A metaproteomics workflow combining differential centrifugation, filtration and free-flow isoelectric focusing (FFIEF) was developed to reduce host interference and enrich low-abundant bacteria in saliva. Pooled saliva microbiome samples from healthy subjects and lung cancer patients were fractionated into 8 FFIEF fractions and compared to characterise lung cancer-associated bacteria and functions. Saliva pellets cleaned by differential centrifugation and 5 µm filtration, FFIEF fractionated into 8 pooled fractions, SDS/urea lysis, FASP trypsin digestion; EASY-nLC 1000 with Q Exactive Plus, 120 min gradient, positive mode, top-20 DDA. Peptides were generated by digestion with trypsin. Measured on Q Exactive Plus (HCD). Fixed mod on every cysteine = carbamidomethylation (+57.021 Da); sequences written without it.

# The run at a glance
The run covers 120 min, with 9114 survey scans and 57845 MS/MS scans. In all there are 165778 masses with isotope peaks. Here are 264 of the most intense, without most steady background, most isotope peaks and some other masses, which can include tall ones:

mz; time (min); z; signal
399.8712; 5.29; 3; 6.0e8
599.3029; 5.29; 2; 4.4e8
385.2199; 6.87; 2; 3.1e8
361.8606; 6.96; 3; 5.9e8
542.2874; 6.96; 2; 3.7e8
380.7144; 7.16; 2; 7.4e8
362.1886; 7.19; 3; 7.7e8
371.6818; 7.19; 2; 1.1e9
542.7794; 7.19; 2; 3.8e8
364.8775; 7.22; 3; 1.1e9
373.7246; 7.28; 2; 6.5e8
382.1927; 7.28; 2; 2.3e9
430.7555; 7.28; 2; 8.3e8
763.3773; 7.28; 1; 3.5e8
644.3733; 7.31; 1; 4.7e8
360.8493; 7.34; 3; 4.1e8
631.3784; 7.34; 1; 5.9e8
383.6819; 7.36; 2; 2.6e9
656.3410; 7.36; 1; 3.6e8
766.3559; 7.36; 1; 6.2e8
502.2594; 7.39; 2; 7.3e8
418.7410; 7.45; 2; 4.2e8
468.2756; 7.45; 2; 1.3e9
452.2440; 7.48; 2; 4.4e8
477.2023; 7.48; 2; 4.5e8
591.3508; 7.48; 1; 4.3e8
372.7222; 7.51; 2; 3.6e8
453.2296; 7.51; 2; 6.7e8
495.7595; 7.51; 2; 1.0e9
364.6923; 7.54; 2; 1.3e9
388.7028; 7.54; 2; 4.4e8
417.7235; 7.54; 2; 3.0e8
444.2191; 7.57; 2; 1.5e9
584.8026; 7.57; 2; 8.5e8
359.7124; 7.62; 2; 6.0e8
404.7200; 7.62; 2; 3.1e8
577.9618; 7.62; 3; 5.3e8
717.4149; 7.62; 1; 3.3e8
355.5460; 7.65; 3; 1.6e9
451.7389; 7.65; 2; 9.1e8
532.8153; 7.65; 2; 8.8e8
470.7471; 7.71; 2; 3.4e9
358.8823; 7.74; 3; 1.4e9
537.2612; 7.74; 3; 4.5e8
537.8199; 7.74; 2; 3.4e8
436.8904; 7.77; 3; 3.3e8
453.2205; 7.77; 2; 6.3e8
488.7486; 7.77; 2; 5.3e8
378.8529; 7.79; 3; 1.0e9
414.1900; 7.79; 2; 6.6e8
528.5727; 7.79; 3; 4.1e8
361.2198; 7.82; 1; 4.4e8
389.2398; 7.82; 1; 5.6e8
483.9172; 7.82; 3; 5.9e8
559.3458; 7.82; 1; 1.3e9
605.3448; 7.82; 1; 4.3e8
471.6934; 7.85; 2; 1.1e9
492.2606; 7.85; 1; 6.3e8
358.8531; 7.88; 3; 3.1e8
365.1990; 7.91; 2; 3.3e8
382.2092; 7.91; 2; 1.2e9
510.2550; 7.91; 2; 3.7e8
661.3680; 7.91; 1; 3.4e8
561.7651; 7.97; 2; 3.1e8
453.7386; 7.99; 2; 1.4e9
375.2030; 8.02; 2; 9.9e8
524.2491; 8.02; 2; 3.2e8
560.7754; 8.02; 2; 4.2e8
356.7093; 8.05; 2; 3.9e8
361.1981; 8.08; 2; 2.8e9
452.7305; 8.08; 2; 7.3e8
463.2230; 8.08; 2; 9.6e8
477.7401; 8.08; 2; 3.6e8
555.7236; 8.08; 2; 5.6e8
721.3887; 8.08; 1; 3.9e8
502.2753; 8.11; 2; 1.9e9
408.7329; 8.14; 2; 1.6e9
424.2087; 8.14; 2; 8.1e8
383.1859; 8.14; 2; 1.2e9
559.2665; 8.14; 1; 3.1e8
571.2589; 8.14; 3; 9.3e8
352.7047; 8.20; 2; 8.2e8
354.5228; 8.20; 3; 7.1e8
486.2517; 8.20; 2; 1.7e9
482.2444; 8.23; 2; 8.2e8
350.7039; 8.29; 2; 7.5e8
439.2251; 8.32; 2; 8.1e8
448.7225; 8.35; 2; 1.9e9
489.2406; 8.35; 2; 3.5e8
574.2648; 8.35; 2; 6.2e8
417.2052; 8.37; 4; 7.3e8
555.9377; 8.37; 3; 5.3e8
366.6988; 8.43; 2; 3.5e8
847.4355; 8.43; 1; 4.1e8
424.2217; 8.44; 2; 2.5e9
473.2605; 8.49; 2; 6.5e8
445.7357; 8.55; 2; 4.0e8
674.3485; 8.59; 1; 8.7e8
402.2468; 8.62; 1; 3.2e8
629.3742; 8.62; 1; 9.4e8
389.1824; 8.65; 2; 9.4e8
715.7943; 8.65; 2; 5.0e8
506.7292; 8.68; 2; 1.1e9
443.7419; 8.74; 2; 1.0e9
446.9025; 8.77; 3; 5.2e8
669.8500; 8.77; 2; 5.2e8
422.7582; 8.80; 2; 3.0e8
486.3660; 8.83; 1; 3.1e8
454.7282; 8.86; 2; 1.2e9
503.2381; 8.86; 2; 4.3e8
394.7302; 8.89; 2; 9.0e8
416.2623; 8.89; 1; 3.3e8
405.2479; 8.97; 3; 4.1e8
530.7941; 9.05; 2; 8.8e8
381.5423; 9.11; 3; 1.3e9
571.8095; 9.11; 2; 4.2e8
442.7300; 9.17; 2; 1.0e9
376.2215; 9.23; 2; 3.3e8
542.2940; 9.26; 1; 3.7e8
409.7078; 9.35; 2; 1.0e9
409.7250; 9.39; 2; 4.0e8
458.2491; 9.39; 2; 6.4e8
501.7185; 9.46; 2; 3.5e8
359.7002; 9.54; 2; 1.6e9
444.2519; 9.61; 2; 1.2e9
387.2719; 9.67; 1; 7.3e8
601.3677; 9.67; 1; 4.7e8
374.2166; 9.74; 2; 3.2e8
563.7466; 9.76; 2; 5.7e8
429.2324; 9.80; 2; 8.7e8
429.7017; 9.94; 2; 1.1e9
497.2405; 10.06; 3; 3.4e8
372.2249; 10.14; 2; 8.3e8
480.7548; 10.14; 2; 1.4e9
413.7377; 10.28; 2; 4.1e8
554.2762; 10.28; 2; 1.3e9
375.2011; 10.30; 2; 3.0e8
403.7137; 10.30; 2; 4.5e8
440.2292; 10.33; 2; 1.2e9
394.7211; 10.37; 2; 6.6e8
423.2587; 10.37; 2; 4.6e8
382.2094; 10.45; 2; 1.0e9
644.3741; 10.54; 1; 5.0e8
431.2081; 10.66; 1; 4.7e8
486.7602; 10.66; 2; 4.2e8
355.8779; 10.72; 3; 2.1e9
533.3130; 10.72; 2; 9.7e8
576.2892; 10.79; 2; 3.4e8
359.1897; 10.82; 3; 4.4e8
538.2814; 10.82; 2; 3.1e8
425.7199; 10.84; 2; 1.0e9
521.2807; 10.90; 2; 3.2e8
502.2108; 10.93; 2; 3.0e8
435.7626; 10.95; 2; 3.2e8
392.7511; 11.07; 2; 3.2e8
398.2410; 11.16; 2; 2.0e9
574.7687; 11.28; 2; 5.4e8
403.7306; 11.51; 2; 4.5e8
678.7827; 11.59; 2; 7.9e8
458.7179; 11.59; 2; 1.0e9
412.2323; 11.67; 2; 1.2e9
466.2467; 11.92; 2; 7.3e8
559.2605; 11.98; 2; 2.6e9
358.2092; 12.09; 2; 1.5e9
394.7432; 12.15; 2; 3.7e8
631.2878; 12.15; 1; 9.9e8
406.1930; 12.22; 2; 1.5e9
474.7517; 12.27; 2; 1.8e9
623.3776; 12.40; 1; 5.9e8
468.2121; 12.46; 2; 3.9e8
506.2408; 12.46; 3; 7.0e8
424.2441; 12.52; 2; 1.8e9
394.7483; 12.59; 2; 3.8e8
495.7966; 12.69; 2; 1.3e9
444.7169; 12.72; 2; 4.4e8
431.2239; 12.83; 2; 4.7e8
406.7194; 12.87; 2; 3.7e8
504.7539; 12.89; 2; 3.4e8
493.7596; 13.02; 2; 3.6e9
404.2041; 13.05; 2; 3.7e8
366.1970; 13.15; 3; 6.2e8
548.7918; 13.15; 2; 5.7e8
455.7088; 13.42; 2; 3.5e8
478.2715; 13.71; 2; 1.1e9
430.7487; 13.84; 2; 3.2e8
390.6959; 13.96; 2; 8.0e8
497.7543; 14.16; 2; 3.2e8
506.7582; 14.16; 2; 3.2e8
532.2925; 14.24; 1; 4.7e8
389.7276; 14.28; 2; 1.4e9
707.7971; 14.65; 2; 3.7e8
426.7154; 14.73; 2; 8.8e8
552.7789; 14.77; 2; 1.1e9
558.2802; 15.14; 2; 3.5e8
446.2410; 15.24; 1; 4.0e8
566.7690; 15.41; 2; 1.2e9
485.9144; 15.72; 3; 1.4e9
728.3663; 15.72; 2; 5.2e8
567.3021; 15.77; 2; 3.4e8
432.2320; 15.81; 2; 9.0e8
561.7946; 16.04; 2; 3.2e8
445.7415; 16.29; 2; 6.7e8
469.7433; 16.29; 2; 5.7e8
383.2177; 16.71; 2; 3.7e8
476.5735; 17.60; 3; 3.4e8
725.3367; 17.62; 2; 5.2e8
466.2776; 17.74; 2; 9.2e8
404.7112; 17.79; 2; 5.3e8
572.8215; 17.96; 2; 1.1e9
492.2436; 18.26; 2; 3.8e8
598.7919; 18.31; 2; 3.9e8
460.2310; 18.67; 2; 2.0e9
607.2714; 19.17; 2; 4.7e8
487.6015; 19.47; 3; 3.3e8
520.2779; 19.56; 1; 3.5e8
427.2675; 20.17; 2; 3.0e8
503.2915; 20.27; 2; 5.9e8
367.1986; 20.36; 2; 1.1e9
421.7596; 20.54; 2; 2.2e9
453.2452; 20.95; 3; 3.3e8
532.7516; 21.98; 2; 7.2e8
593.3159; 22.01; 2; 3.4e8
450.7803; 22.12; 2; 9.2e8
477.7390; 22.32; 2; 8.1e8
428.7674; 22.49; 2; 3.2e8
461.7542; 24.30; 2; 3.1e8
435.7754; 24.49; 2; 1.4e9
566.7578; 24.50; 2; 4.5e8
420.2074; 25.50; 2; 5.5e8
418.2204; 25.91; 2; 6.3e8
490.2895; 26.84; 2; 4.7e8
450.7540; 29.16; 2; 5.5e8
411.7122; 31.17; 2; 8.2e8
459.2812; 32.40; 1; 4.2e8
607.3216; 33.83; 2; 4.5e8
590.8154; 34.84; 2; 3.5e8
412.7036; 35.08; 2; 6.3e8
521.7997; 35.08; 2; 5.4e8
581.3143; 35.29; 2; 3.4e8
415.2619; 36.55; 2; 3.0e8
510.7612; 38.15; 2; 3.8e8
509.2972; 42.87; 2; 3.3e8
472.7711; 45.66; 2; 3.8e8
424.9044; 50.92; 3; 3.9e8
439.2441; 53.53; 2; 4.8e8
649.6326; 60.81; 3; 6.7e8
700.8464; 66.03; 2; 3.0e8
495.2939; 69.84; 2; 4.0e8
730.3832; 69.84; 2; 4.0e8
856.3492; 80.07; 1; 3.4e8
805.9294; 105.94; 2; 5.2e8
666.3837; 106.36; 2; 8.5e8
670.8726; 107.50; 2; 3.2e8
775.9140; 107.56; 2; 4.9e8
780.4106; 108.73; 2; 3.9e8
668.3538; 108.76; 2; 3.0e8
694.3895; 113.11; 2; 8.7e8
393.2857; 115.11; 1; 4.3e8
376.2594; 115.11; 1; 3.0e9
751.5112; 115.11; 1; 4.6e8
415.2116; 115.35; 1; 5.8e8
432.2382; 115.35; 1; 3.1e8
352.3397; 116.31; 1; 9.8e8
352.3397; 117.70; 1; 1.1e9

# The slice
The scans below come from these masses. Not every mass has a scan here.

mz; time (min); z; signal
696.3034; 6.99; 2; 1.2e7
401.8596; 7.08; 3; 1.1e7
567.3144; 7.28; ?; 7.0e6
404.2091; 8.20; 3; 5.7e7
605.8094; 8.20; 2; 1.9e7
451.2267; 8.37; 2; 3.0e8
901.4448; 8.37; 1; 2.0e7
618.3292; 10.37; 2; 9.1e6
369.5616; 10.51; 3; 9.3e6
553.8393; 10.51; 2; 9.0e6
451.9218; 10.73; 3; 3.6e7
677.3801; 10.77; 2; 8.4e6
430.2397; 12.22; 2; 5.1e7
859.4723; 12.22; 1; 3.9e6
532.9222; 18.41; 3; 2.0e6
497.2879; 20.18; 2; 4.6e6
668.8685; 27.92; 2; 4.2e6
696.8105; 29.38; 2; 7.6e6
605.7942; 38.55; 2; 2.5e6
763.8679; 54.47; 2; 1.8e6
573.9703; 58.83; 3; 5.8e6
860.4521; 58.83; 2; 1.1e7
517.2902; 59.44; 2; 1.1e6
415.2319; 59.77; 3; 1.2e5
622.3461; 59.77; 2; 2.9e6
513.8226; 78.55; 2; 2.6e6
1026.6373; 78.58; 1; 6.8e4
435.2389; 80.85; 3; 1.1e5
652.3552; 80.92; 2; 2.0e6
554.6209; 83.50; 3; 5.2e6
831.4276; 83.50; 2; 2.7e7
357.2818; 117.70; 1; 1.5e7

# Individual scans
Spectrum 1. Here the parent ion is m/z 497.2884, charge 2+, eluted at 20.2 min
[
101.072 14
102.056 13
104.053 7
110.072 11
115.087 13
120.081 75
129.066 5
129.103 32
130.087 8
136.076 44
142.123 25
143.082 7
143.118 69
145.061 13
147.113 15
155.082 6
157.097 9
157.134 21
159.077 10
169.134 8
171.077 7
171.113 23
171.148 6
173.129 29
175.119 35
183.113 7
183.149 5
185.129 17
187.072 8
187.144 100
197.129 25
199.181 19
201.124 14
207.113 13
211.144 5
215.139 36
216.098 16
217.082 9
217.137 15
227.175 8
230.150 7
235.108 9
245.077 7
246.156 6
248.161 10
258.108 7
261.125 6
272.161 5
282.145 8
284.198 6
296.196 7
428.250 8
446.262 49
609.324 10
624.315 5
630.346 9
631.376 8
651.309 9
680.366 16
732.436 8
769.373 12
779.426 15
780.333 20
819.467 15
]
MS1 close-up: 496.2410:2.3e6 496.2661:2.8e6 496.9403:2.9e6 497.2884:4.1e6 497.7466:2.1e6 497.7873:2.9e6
Match: not identified

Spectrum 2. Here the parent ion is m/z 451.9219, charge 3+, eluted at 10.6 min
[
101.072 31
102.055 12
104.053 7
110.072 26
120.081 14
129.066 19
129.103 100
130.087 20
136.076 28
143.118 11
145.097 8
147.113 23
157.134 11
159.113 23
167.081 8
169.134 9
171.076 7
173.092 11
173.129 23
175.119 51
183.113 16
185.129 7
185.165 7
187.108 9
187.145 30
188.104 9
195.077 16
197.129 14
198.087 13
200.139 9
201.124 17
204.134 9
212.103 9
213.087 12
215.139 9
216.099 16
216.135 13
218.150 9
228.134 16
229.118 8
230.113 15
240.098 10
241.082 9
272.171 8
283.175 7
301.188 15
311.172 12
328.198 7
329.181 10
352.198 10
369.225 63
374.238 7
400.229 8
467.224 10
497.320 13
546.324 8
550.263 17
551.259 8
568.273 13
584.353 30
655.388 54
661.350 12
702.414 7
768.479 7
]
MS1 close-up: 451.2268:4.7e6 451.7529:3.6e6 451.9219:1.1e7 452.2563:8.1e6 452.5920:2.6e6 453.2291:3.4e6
Match: QELNTIASKPPR, firm
What each peak is:
m/z 101.072: a1
m/z 102.055: Imm-E
m/z 175.119: y1
m/z 230.113: a2
m/z 240.098: b2-H2O
m/z 241.082: b2-NH3
m/z 272.171: y2
m/z 311.172: int(LNT-H2O)
m/z 328.198: y6^2
m/z 329.181: int(LNT)
m/z 352.198: y3-NH3
m/z 369.225: y3
m/z 467.224: b4-H2O
m/z 497.320: y4
m/z 568.273: b5-H2O
m/z 584.353: y5
m/z 655.388: y6
m/z 768.479: y7

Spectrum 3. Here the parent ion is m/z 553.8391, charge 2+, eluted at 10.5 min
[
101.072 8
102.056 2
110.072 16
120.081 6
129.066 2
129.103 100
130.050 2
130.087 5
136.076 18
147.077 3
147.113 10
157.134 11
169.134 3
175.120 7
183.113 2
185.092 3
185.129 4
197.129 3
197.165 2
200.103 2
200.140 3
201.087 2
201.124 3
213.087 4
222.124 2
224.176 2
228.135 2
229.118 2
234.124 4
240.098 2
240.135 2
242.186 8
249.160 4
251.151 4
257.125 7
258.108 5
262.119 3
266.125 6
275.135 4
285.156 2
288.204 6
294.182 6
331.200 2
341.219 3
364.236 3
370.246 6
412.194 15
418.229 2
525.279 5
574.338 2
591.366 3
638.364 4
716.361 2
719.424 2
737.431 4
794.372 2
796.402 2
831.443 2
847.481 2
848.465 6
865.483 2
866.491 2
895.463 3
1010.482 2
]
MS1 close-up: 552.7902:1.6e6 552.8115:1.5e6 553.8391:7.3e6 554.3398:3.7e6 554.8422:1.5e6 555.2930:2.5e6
Match: LKQVLLHQQ, firm
What each peak is:
m/z 101.072: Imm-Q
m/z 110.072: Imm-H
m/z 129.066: y1-H2O
m/z 130.050: y1-NH3
m/z 147.077: y1
m/z 224.176: b2-H2O
m/z 242.186: b2
m/z 257.125: y2-H2O
m/z 258.108: y2-NH3
m/z 275.135: y2
m/z 341.219: int(QVL)
m/z 364.236: int(LLH)
m/z 370.246: b3
m/z 412.194: y3
m/z 525.279: y4
m/z 638.364: y5
m/z 737.431: y6
m/z 848.465: y7-NH3
m/z 865.483: y7
m/z 866.491: y7 iso1

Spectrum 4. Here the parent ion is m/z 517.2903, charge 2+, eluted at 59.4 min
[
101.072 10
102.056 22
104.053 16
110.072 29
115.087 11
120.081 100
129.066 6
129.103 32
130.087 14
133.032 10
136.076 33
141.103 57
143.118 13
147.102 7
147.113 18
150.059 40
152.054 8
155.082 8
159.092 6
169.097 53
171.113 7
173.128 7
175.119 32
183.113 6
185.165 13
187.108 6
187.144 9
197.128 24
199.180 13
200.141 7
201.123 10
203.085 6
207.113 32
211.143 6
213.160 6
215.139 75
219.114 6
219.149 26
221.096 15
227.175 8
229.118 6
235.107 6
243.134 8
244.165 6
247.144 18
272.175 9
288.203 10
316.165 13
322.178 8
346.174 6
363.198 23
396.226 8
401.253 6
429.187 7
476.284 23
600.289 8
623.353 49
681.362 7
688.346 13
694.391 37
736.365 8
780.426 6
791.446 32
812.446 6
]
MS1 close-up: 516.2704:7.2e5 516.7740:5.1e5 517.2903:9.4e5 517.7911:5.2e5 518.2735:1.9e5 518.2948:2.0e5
Match: ELPAFISTR, firm
What each peak is:
m/z 102.056: a1
m/z 120.081: Imm-F
m/z 175.119: y1
m/z 215.139: a2
m/z 243.134: b2
m/z 316.165: int(PAF)
m/z 322.178: b3-H2O
m/z 346.174: y3-NH3
m/z 363.198: y3
m/z 396.226: y7^2
m/z 476.284: y4
m/z 623.353: y5
m/z 694.391: y6
m/z 791.446: y7

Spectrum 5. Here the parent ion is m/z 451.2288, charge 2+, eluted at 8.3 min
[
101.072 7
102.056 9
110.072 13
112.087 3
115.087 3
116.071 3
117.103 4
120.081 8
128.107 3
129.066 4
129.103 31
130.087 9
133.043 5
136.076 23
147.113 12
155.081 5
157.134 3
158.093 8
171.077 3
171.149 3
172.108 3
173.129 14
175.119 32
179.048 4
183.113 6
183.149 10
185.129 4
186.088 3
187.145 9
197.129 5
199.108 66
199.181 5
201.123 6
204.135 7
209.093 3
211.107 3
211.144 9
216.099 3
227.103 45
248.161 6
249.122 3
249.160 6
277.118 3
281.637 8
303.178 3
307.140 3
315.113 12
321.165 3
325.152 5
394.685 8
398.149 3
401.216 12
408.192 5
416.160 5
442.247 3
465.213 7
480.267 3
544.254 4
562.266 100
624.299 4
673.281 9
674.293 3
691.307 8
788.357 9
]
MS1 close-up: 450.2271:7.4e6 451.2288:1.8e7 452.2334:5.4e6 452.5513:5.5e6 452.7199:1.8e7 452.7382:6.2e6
Match: IPEPGCTK, firm
What each peak is:
m/z 102.056: Imm-E
m/z 129.103: y1-H2O
m/z 130.087: y1-NH3
m/z 133.043: Imm-C(cam)
m/z 147.113: y1
m/z 183.149: a2
m/z 211.144: b2
m/z 248.161: y2
m/z 281.637: y5^2
m/z 315.113: int(PGC)
m/z 394.685: y7^2
m/z 408.192: y3
m/z 416.160: int(PGCT)
m/z 465.213: y4
m/z 544.254: y5-H2O
m/z 562.266: y5
m/z 691.307: y6
m/z 788.357: y7

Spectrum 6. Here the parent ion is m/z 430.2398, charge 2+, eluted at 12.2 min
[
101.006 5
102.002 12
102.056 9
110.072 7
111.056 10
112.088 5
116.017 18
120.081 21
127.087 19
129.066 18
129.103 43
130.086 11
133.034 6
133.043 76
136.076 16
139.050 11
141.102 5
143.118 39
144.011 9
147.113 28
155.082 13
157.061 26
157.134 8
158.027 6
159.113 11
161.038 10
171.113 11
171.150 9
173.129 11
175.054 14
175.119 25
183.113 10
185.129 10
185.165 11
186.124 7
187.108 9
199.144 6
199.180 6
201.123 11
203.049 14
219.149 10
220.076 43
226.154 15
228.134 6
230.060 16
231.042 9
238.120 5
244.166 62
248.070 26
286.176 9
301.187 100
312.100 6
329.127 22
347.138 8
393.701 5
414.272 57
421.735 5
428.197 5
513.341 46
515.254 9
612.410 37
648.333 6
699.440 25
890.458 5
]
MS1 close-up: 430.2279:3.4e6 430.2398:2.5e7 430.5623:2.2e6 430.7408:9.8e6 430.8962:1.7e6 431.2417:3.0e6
Match: CSVVLGPK, firm
What each peak is:
m/z 127.087: int(GP-CO)
m/z 129.103: y1-H2O
m/z 130.086: y1-NH3
m/z 133.043: a1
m/z 143.118: int(LG-CO)
m/z 147.113: y1
m/z 155.082: int(GP)
m/z 159.113: int(SV-CO)
m/z 171.113: int(LG)
m/z 171.150: int(VV-CO)
m/z 187.108: int(SV)
m/z 199.144: int(VV)
m/z 220.076: a2
m/z 226.154: y2-H2O
m/z 230.060: b2-H2O
m/z 244.166: y2
m/z 248.070: b2
m/z 286.176: int(SVV)
m/z 301.187: y3
m/z 329.127: b3-H2O
m/z 347.138: b3
m/z 414.272: y4
m/z 428.197: b4-H2O
m/z 513.341: y5
m/z 612.410: y6
m/z 699.440: y7

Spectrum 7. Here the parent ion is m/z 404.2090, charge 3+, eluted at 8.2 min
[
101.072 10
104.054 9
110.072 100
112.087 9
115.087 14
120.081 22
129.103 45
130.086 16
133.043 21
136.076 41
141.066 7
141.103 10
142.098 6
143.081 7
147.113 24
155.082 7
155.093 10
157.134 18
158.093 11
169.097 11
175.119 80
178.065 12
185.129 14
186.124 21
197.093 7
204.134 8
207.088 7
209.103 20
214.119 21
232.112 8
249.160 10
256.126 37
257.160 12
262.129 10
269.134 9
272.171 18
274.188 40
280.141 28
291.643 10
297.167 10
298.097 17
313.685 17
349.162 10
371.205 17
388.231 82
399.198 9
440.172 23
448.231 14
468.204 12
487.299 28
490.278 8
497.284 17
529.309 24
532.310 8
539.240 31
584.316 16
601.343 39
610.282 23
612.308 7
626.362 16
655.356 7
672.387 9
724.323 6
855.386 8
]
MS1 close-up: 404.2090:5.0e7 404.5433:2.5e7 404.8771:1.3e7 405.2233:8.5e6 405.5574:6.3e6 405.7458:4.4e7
Match: AAHCVANVNVR, firm
What each peak is:
m/z 110.072: Imm-H
m/z 112.087: Imm-R-NH3
m/z 115.087: a2
m/z 133.043: Imm-C(cam)
m/z 143.081: b2
m/z 158.093: y1-NH3
m/z 175.119: y1
m/z 186.124: int(NV-CO)
m/z 209.103: int(AH)
m/z 214.119: int(NV)
m/z 257.160: y2-NH3
m/z 262.129: b3-H2O
m/z 274.188: y2
m/z 280.141: b3
m/z 298.097: int(HC)
m/z 371.205: y3-NH3
m/z 388.231: y3
m/z 399.198: int(ANVN)
m/z 440.172: b4
m/z 468.204: int(AHCV)
m/z 487.299: y4
m/z 539.240: b5
m/z 584.316: y5-NH3
m/z 601.343: y5
m/z 610.282: b6
m/z 655.356: y6-NH3
m/z 724.323: b7

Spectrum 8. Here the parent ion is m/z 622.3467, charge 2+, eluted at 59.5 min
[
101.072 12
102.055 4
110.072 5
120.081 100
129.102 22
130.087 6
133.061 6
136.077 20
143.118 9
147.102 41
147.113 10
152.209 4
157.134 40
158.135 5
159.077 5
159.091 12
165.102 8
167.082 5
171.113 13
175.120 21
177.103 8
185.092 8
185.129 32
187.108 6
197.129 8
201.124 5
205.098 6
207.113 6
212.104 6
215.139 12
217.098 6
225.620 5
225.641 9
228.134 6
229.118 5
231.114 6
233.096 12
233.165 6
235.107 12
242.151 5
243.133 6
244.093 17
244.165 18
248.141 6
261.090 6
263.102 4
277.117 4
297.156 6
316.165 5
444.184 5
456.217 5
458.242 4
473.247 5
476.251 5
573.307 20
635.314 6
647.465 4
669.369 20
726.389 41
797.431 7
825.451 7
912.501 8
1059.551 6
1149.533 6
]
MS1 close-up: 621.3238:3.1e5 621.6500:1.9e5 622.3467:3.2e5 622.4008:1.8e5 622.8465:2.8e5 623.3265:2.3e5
Match: AIFSVGPVSPNR, firm
What each peak is:
m/z 120.081: Imm-F
m/z 157.134: a2
m/z 158.135: a2 iso1
m/z 175.120: y1
m/z 185.129: b2
m/z 456.217: y4-NH3
m/z 473.247: y4
m/z 669.369: y6
m/z 726.389: y7
m/z 825.451: y8
m/z 912.501: y9
m/z 1059.551: y10

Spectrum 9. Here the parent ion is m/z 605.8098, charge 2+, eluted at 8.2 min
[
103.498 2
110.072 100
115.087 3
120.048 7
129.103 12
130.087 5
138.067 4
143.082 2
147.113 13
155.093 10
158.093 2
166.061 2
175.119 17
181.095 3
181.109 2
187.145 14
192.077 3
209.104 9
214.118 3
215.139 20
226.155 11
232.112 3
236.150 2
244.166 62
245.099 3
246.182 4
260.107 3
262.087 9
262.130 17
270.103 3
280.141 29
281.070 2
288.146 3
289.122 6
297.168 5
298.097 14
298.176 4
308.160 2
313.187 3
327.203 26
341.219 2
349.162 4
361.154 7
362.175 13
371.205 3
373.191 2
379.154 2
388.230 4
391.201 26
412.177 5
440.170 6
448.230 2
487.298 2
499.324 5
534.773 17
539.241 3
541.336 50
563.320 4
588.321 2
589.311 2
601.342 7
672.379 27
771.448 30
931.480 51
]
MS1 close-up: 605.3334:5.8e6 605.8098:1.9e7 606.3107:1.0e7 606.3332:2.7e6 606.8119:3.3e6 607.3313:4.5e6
Same neutral mass as scan 7, in a different charge state and at about the same time. The peaks in common include that scan's b2, b3, b4, b5, y1, y3, y4 and y5.
Match: AAHCVANVNVR, firm
What each peak is:
m/z 110.072: Imm-H
m/z 115.087: a2
m/z 143.082: b2
m/z 158.093: y1-NH3
m/z 175.119: y1
m/z 181.109: int(AH-CO)
m/z 209.104: int(AH)
m/z 214.118: int(NV)
m/z 232.112: int(CV-CO)
m/z 260.107: int(CV)
m/z 262.130: b3-H2O
m/z 270.103: int(HC-CO)
m/z 280.141: b3
m/z 298.097: int(HC)
m/z 313.187: int(VNV)
m/z 371.205: y3-NH3
m/z 388.230: y3
m/z 412.177: a4
m/z 440.170: b4
m/z 487.298: y4
m/z 534.773: y9^2
m/z 539.241: b5
m/z 601.342: y5
m/z 672.379: y6
m/z 771.448: y7
m/z 931.480: y8

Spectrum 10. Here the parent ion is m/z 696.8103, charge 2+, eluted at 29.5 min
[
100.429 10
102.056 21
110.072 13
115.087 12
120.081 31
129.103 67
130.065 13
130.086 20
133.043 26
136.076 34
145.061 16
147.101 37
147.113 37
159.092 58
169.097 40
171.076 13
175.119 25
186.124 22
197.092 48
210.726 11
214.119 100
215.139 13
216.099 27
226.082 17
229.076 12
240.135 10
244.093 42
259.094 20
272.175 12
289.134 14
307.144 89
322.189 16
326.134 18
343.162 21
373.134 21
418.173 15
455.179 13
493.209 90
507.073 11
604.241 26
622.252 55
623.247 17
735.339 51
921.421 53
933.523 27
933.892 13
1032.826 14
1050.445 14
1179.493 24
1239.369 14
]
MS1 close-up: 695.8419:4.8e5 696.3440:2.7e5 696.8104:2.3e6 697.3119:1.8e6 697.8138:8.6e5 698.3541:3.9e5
Match: VNEEWLEGECK, firm
What each peak is:
m/z 102.056: Imm-E
m/z 129.103: y1-H2O
m/z 130.086: y1-NH3
m/z 133.043: Imm-C(cam)
m/z 147.113: y1
m/z 159.092: Imm-W
m/z 186.124: a2
m/z 197.092: b2-NH3
m/z 214.119: b2
m/z 216.099: int(NE-CO)
m/z 226.082: int(NE-H2O)
m/z 244.093: int(NE)
m/z 259.094: int(EE)
m/z 289.134: y2-H2O
m/z 307.144: y2
m/z 326.134: b3-NH3
m/z 343.162: b3
m/z 373.134: int(NEE)
m/z 418.173: y3-H2O
m/z 455.179: b4-NH3
m/z 493.209: y4
m/z 604.241: y5-H2O
m/z 622.252: y5
m/z 623.247: y5 iso1
m/z 735.339: y6
m/z 921.421: y7
m/z 1179.493: y9

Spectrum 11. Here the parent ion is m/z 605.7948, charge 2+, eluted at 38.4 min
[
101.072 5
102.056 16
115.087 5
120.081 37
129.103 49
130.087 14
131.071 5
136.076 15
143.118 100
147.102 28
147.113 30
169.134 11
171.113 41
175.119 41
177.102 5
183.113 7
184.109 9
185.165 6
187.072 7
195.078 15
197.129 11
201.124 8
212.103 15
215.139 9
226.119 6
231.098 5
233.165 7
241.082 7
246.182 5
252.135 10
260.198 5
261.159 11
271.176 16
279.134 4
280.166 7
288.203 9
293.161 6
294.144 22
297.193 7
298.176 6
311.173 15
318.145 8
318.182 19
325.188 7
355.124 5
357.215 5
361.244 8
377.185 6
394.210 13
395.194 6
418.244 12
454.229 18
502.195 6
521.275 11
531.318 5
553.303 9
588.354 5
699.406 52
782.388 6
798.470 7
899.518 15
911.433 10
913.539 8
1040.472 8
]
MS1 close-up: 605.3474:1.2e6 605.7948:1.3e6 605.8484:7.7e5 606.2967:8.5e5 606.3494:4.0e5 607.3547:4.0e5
Match: GLEENFCTIK, firm
What each peak is:
m/z 102.056: Imm-E
m/z 120.081: Imm-F
m/z 129.103: y1-H2O
m/z 130.087: y1-NH3
m/z 143.118: a2
m/z 147.113: y1
m/z 171.113: b2
m/z 260.198: y2
m/z 361.244: y3
m/z 521.275: y4
m/z 782.388: y6
m/z 911.433: y7
m/z 1040.472: y8

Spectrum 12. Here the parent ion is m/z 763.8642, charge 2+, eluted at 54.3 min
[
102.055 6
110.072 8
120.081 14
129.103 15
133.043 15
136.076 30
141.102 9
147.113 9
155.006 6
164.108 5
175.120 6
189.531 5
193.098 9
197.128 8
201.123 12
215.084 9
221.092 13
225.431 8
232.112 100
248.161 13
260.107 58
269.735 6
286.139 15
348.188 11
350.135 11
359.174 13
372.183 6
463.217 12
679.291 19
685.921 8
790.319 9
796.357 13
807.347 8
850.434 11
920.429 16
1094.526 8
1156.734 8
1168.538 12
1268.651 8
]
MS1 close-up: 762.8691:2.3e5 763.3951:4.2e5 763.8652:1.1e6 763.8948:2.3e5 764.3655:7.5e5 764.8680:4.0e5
Match: CVVTFLQSEDGSGK, firm
What each peak is:
m/z 102.055: Imm-E
m/z 120.081: Imm-F
m/z 129.103: y1-H2O
m/z 133.043: a1
m/z 147.113: y1
m/z 201.123: int(VT)
m/z 232.112: a2
m/z 260.107: b2
m/z 348.188: y4
m/z 359.174: b3
m/z 463.217: y5
m/z 679.291: y7
m/z 790.319: y8-NH3
m/z 807.347: y8
m/z 920.429: y9
m/z 1168.538: y11

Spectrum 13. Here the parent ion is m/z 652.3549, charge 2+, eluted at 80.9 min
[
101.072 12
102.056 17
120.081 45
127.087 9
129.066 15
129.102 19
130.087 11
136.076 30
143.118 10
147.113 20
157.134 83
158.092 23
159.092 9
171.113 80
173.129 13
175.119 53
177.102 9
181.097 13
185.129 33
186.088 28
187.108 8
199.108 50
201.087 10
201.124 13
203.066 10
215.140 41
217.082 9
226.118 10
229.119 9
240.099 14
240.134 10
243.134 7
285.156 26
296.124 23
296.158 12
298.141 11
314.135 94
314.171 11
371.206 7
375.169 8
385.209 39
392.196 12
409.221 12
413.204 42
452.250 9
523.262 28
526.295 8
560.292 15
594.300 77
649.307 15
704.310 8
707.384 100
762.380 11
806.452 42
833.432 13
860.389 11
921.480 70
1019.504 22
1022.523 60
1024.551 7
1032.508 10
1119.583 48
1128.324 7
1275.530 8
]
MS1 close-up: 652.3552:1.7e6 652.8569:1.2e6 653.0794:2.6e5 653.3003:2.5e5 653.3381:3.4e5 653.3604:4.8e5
Match: ALPTDVLANAYR, firm
What each peak is:
m/z 136.076: Imm-Y
m/z 157.134: a2
m/z 158.092: y1-NH3
m/z 171.113: int(PT-CO)
m/z 175.119: y1
m/z 181.097: int(PT-H2O)
m/z 185.129: b2
m/z 186.088: int(AN)
m/z 199.108: int(PT)
m/z 217.082: int(TD)
m/z 296.124: int(PTD-H2O)
m/z 314.135: int(PTD)
m/z 392.196: y3-NH3
m/z 409.221: y3
m/z 413.204: int(PTDV)
m/z 523.262: y4
m/z 526.295: int(PTDVL)
m/z 560.292: y10^2
m/z 594.300: y5
m/z 707.384: y6
m/z 806.452: y7
m/z 921.480: y8
m/z 1022.523: y9
m/z 1119.583: y10

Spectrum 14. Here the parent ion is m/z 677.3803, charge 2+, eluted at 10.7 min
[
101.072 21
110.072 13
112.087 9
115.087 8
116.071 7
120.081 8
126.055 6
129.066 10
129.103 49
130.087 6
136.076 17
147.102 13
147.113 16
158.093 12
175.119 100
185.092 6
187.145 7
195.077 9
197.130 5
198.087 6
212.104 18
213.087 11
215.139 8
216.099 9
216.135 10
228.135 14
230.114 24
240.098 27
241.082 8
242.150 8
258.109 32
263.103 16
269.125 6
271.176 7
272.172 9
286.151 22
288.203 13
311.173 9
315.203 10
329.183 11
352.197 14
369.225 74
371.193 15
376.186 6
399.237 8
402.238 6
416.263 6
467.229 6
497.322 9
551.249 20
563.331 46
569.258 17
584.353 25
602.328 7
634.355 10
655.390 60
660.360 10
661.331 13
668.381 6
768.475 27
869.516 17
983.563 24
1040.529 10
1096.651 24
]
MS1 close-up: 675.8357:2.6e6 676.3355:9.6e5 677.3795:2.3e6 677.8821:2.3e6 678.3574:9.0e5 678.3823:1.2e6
Same neutral mass as scan 2, in a different charge state and at about the same time. Shared peaks include scan 2's y1, y2, y3, y4, y5, y6 and y7.
Match: QELNTIASKPPR, firm
What each peak is:
m/z 101.072: a1
m/z 112.087: Imm-R-NH3
m/z 158.093: y1-NH3
m/z 175.119: y1
m/z 187.145: int(TI-CO)
m/z 197.130: int(TI-H2O)
m/z 198.087: int(NT-H2O)
m/z 215.139: int(TI)
m/z 216.099: int(NT)
m/z 216.135: int(SK)
m/z 228.135: int(LN)
m/z 230.114: a2
m/z 240.098: b2-H2O
m/z 241.082: b2-NH3
m/z 258.109: b2
m/z 272.172: y2
m/z 311.173: int(LNT-H2O)
m/z 329.183: int(LNT)
m/z 352.197: y3-NH3
m/z 369.225: y3
m/z 371.193: b3
m/z 467.229: b4-H2O
m/z 497.322: y4
m/z 569.258: b5-NH3
m/z 584.353: y5
m/z 655.390: y6
m/z 768.475: y7
m/z 869.516: y8
m/z 983.563: y9
m/z 1096.651: y10

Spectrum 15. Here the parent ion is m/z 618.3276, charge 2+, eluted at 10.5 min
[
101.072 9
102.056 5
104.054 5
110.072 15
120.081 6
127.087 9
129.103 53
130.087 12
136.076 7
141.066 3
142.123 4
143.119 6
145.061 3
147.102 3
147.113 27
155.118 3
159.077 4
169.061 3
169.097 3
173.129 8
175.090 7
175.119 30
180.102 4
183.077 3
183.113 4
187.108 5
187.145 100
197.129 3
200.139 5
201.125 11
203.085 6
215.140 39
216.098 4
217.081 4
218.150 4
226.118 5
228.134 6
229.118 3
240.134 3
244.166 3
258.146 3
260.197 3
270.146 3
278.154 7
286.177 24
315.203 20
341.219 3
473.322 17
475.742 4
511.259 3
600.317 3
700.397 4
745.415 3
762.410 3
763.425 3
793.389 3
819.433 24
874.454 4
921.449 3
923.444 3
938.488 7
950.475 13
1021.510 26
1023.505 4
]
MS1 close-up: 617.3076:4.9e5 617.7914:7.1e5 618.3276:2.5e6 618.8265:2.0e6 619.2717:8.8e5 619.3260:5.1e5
Match: TIAMGSSDGLKR, firm
What each peak is:
m/z 104.054: Imm-M
m/z 145.061: int(GS)
m/z 175.090: int(AM-CO)
m/z 175.119: y1
m/z 187.145: a2
m/z 197.129: b2-H2O
m/z 203.085: int(AM)
m/z 215.140: b2
m/z 286.177: b3
m/z 473.322: y4
m/z 475.742: y9^2
m/z 511.259: y10^2
m/z 762.410: y7
m/z 819.433: y8
m/z 950.475: y9
m/z 1021.510: y10

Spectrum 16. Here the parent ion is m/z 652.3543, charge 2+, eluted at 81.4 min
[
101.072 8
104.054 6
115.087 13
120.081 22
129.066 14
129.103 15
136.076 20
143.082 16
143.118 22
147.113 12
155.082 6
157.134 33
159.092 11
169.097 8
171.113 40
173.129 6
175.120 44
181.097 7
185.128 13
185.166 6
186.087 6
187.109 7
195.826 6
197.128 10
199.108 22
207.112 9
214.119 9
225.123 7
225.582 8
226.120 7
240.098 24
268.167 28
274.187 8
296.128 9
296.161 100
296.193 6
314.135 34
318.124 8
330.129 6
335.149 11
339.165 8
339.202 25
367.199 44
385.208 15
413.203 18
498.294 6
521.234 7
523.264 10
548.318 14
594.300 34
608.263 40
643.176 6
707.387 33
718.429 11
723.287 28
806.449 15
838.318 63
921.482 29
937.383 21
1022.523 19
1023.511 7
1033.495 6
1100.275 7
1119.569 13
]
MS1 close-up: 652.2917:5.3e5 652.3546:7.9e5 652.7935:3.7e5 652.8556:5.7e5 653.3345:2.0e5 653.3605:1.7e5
Same precursor as scan 13. Recurring here: scan 13's y1, y4, y5, y6, y7, y8, y9 and y10.
Match: ALPTDVLANAYR, firm
What each peak is:
m/z 136.076: Imm-Y
m/z 157.134: a2
m/z 175.120: y1
m/z 185.128: b2
m/z 296.128: int(PTD-H2O)
m/z 314.135: int(PTD)
m/z 413.203: int(PTDV)
m/z 523.264: y4
m/z 594.300: y5
m/z 707.387: y6
m/z 806.449: y7
m/z 921.482: y8
m/z 1022.523: y9
m/z 1023.511: y9 iso1
m/z 1119.569: y10

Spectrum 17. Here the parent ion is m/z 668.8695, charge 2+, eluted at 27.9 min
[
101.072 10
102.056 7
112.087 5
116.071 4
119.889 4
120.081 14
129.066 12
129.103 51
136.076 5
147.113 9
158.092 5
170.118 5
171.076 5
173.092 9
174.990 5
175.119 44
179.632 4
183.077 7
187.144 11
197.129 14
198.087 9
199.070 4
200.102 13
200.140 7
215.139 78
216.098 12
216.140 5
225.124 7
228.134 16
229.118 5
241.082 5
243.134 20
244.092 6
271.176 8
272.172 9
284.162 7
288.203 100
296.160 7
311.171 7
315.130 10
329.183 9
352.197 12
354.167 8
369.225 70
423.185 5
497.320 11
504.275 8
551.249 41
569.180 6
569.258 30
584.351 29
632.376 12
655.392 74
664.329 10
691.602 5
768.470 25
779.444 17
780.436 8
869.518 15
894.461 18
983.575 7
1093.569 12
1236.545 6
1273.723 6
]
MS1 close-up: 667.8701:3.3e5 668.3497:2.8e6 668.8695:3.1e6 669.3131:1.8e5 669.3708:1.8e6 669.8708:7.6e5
Compared with scan 2, this peptide measures about 17.02 Da lighter. The peaks in common include scan 2's y1, y2, y3, y4, y5, y6 and y7.
Match: (pyro)-QELNTIASKPPR, firm
What each peak is:
m/z 101.072: Imm-Q
m/z 102.056: Imm-E
m/z 112.087: Imm-R-NH3
m/z 158.092: y1-NH3
m/z 175.119: y1
m/z 241.082: b2
m/z 272.172: y2
m/z 311.171: int(LNT-H2O)
m/z 329.183: int(LNT)
m/z 352.197: y3-NH3
m/z 354.167: b3
m/z 369.225: y3
m/z 497.320: y4
m/z 551.249: b5-H2O
m/z 569.258: b5
m/z 584.351: y5
m/z 655.392: y6
m/z 664.329: b6-H2O
m/z 768.470: y7
m/z 869.518: y8
m/z 983.575: y9
Probable co-eluting peptide: EIAQDFKTDLR [z=2] - b2 243.134, y2 288.203, y4 504.275, y5 632.376, y6 779.444, y7 894.461, y9 1093.569

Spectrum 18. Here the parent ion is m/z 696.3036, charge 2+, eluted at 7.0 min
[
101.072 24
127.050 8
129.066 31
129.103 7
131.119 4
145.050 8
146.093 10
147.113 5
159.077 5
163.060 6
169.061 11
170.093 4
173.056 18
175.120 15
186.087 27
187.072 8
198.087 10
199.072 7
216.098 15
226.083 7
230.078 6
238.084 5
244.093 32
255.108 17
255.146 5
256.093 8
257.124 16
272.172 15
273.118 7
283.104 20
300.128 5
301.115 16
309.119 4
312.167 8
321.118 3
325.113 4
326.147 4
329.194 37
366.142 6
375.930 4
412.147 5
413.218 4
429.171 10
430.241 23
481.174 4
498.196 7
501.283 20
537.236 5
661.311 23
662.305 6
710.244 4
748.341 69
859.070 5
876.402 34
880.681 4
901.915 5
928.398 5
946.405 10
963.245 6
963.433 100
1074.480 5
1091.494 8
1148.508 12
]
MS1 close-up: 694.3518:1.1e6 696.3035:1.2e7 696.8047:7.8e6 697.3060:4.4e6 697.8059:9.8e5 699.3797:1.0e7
Match: GDAGQSQSCATGPR, firm
What each peak is:
m/z 101.072: Imm-Q
m/z 129.066: int(AG)
m/z 159.077: int(TG)
m/z 173.056: b2
m/z 175.120: y1
m/z 186.087: int(GQ)
m/z 187.072: int(DA)
m/z 216.098: a3
m/z 226.083: b3-H2O
m/z 244.093: b3
m/z 255.146: y2-NH3
m/z 257.124: int(AGQ)
m/z 272.172: y2
m/z 273.118: a4
m/z 283.104: b4-H2O
m/z 301.115: b4
m/z 312.167: y3-NH3
m/z 329.194: y3
m/z 412.147: b5-NH3
m/z 413.218: y4-NH3
m/z 429.171: b5
m/z 430.241: y4
m/z 498.196: b6-H2O
m/z 501.283: y5
m/z 661.311: y6
m/z 662.305: y6 iso1
m/z 748.341: y7
m/z 876.402: y8
m/z 946.405: y9-NH3
m/z 963.433: y9
m/z 1091.494: y10
m/z 1148.508: y11

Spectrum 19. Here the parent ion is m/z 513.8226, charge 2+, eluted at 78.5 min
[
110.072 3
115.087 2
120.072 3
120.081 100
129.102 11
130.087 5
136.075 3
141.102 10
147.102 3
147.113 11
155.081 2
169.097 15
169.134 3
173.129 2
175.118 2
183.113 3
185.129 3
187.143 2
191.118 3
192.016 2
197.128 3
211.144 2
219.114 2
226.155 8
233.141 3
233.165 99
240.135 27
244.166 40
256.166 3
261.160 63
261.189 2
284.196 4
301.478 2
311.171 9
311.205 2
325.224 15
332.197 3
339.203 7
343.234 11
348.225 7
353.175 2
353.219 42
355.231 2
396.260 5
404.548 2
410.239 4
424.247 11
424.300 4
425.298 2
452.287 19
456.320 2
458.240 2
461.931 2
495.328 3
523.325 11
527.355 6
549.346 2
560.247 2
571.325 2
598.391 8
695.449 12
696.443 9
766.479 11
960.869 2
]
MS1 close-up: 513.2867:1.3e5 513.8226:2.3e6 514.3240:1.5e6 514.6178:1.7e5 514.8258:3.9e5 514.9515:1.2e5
Match: LFAPAAIVPK, firm
What each peak is:
m/z 120.081: Imm-F
m/z 129.102: y1-H2O
m/z 130.087: y1-NH3
m/z 141.102: int(AP-CO)
m/z 147.113: y1
m/z 169.097: int(AP)
m/z 169.134: int(VP-CO)
m/z 185.129: int(AI)
m/z 191.118: int(FA-CO)
m/z 197.128: int(VP)
m/z 219.114: int(FA)
m/z 226.155: y2-H2O
m/z 233.165: a2
m/z 240.135: int(APA)
m/z 244.166: y2
m/z 256.166: int(AAI)
m/z 261.160: b2
m/z 284.196: int(AIV)
m/z 311.171: int(APAA)
m/z 325.224: y3-H2O
m/z 332.197: b3
m/z 343.234: y3
m/z 348.225: y7^2
m/z 353.219: int(PAAI)
m/z 355.231: int(AAIV)
m/z 452.287: int(PAAIV)
m/z 456.320: y4
m/z 527.355: y5
m/z 549.346: int(PAAIVP)
m/z 571.325: b6
m/z 598.391: y6
m/z 695.449: y7
m/z 696.443: y7 iso1
m/z 766.479: y8

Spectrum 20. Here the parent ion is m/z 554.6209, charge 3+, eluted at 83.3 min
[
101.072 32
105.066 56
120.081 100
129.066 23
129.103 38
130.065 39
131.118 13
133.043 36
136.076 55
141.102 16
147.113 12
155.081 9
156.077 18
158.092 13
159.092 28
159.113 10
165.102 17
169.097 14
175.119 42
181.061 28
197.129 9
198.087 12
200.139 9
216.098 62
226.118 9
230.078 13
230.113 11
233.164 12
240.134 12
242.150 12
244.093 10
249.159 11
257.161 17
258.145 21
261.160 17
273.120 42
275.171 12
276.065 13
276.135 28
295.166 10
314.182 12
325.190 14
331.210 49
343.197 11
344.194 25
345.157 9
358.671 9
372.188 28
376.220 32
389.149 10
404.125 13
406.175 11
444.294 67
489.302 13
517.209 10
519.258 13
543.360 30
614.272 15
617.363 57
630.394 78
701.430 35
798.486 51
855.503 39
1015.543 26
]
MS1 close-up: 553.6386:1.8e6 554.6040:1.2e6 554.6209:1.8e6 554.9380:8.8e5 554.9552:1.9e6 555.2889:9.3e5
Match: SQGVFQCGPASVIGVR, firm
What each peak is:
m/z 101.072: Imm-Q
m/z 120.081: Imm-F
m/z 133.043: Imm-C(cam)
m/z 141.102: int(PA-CO)
m/z 155.081: int(GP)
m/z 158.092: y1-NH3
m/z 169.097: int(PA)
m/z 175.119: y1
m/z 198.087: b2-H2O
m/z 216.098: b2
m/z 226.118: int(GPA)
m/z 240.134: int(ASV-H2O)
m/z 257.161: y2-NH3
m/z 258.145: int(ASV)
m/z 273.120: b3
m/z 276.135: int(FQ)
m/z 314.182: y3-NH3
m/z 331.210: y3
m/z 344.194: a4
m/z 372.188: b4
m/z 444.294: y4
m/z 519.258: b5
m/z 543.360: y5
m/z 630.394: y6
m/z 701.430: y7
m/z 798.486: y8
m/z 855.503: y9
m/z 1015.543: y10

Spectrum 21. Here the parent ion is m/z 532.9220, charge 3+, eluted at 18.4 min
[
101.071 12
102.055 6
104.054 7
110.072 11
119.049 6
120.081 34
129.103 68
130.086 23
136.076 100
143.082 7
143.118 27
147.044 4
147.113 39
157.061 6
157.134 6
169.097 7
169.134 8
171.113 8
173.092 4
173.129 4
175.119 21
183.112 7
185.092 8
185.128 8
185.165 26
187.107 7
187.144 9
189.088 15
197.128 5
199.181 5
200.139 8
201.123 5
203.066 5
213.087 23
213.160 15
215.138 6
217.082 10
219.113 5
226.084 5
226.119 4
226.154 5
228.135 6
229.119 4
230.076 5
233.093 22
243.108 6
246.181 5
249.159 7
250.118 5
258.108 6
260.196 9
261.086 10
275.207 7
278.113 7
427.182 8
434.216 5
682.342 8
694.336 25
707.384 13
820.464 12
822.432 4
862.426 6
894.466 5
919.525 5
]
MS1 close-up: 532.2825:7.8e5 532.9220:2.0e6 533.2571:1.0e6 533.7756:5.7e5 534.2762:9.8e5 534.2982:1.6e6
Match: YNPDVDAKPYMQR, good
What each peak is:
m/z 101.071: Imm-Q
m/z 104.054: Imm-M
m/z 136.076: Imm-Y
m/z 175.119: y1
m/z 250.118: a2
m/z 261.086: b2-NH3
m/z 278.113: b2
m/z 427.182: int(PDVD)
m/z 434.216: y3
m/z 694.336: y5
m/z 822.432: y6

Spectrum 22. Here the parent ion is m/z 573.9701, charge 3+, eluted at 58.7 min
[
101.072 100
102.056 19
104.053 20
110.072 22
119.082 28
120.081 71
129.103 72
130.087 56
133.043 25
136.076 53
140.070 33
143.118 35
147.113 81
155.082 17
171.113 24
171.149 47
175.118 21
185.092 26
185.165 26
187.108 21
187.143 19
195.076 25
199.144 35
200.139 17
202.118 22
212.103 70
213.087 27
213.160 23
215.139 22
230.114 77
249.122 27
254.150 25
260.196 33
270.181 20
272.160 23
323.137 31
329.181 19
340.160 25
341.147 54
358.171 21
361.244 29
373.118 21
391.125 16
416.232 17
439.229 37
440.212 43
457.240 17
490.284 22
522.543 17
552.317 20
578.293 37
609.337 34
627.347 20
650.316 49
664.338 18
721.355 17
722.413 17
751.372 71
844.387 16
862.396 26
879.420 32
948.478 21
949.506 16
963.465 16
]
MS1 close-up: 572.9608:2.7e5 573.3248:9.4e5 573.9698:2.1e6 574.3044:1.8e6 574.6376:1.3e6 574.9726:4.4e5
Match: QTQVLGLTQTCETLK, firm
What each peak is:
m/z 101.072: a1
m/z 102.056: Imm-E
m/z 129.103: y1-H2O
m/z 130.087: y1-NH3
m/z 133.043: Imm-C(cam)
m/z 143.118: int(LG-CO)
m/z 147.113: y1
m/z 171.113: int(LG)
m/z 185.165: int(VL-CO)
m/z 187.143: int(LT-CO)
m/z 202.118: a2
m/z 212.103: b2-H2O
m/z 213.087: b2-NH3
m/z 213.160: int(VL)
m/z 215.139: int(LT)
m/z 230.114: b2
m/z 254.150: int(GLT-H2O)
m/z 260.196: y2
m/z 270.181: int(VLG)
m/z 272.160: int(GLT)
m/z 329.181: int(TQV)
m/z 340.160: b3-H2O
m/z 341.147: b3-NH3
m/z 358.171: b3
m/z 361.244: y3
m/z 373.118: int(TCE-H2O)
m/z 391.125: int(TCE)
m/z 439.229: b4-H2O
m/z 440.212: y7^2
m/z 457.240: b4
m/z 490.284: y4
m/z 552.317: b5-H2O
m/z 609.337: b6-H2O
m/z 627.347: b6
m/z 650.316: y5
m/z 722.413: b7-H2O
m/z 751.372: y6
m/z 862.396: y7-NH3
m/z 879.420: y7

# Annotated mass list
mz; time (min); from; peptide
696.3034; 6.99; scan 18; GDAGQSQSCATGPR
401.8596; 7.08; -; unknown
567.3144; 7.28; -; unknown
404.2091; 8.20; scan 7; AAHCVANVNVR
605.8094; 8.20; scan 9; AAHCVANVNVR
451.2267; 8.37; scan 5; IPEPGCTK
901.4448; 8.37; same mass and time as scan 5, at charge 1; IPEPGCTK
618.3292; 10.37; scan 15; TIAMGSSDGLKR
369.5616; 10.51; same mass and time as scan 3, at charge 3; LKQVLLHQQ
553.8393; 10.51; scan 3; LKQVLLHQQ
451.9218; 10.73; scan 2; QELNTIASKPPR
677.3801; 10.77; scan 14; QELNTIASKPPR
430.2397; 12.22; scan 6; CSVVLGPK
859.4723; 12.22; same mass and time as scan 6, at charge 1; CSVVLGPK
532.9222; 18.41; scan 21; YNPDVDAKPYMQR
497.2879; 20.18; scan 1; unknown
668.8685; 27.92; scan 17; (pyro)-QELNTIASKPPR
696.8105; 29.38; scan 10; VNEEWLEGECK
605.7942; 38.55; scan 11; GLEENFCTIK
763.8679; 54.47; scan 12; CVVTFLQSEDGSGK
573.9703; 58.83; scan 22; QTQVLGLTQTCETLK
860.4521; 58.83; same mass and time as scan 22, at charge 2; QTQVLGLTQTCETLK
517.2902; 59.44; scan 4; ELPAFISTR
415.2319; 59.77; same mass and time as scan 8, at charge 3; AIFSVGPVSPNR
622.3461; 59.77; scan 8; AIFSVGPVSPNR
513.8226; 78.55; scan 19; LFAPAAIVPK
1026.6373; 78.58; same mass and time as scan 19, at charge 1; LFAPAAIVPK
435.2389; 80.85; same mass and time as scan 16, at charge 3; ALPTDVLANAYR
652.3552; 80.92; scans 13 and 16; ALPTDVLANAYR
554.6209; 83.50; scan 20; SQGVFQCGPASVIGVR
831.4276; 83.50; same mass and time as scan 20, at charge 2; SQGVFQCGPASVIGVR
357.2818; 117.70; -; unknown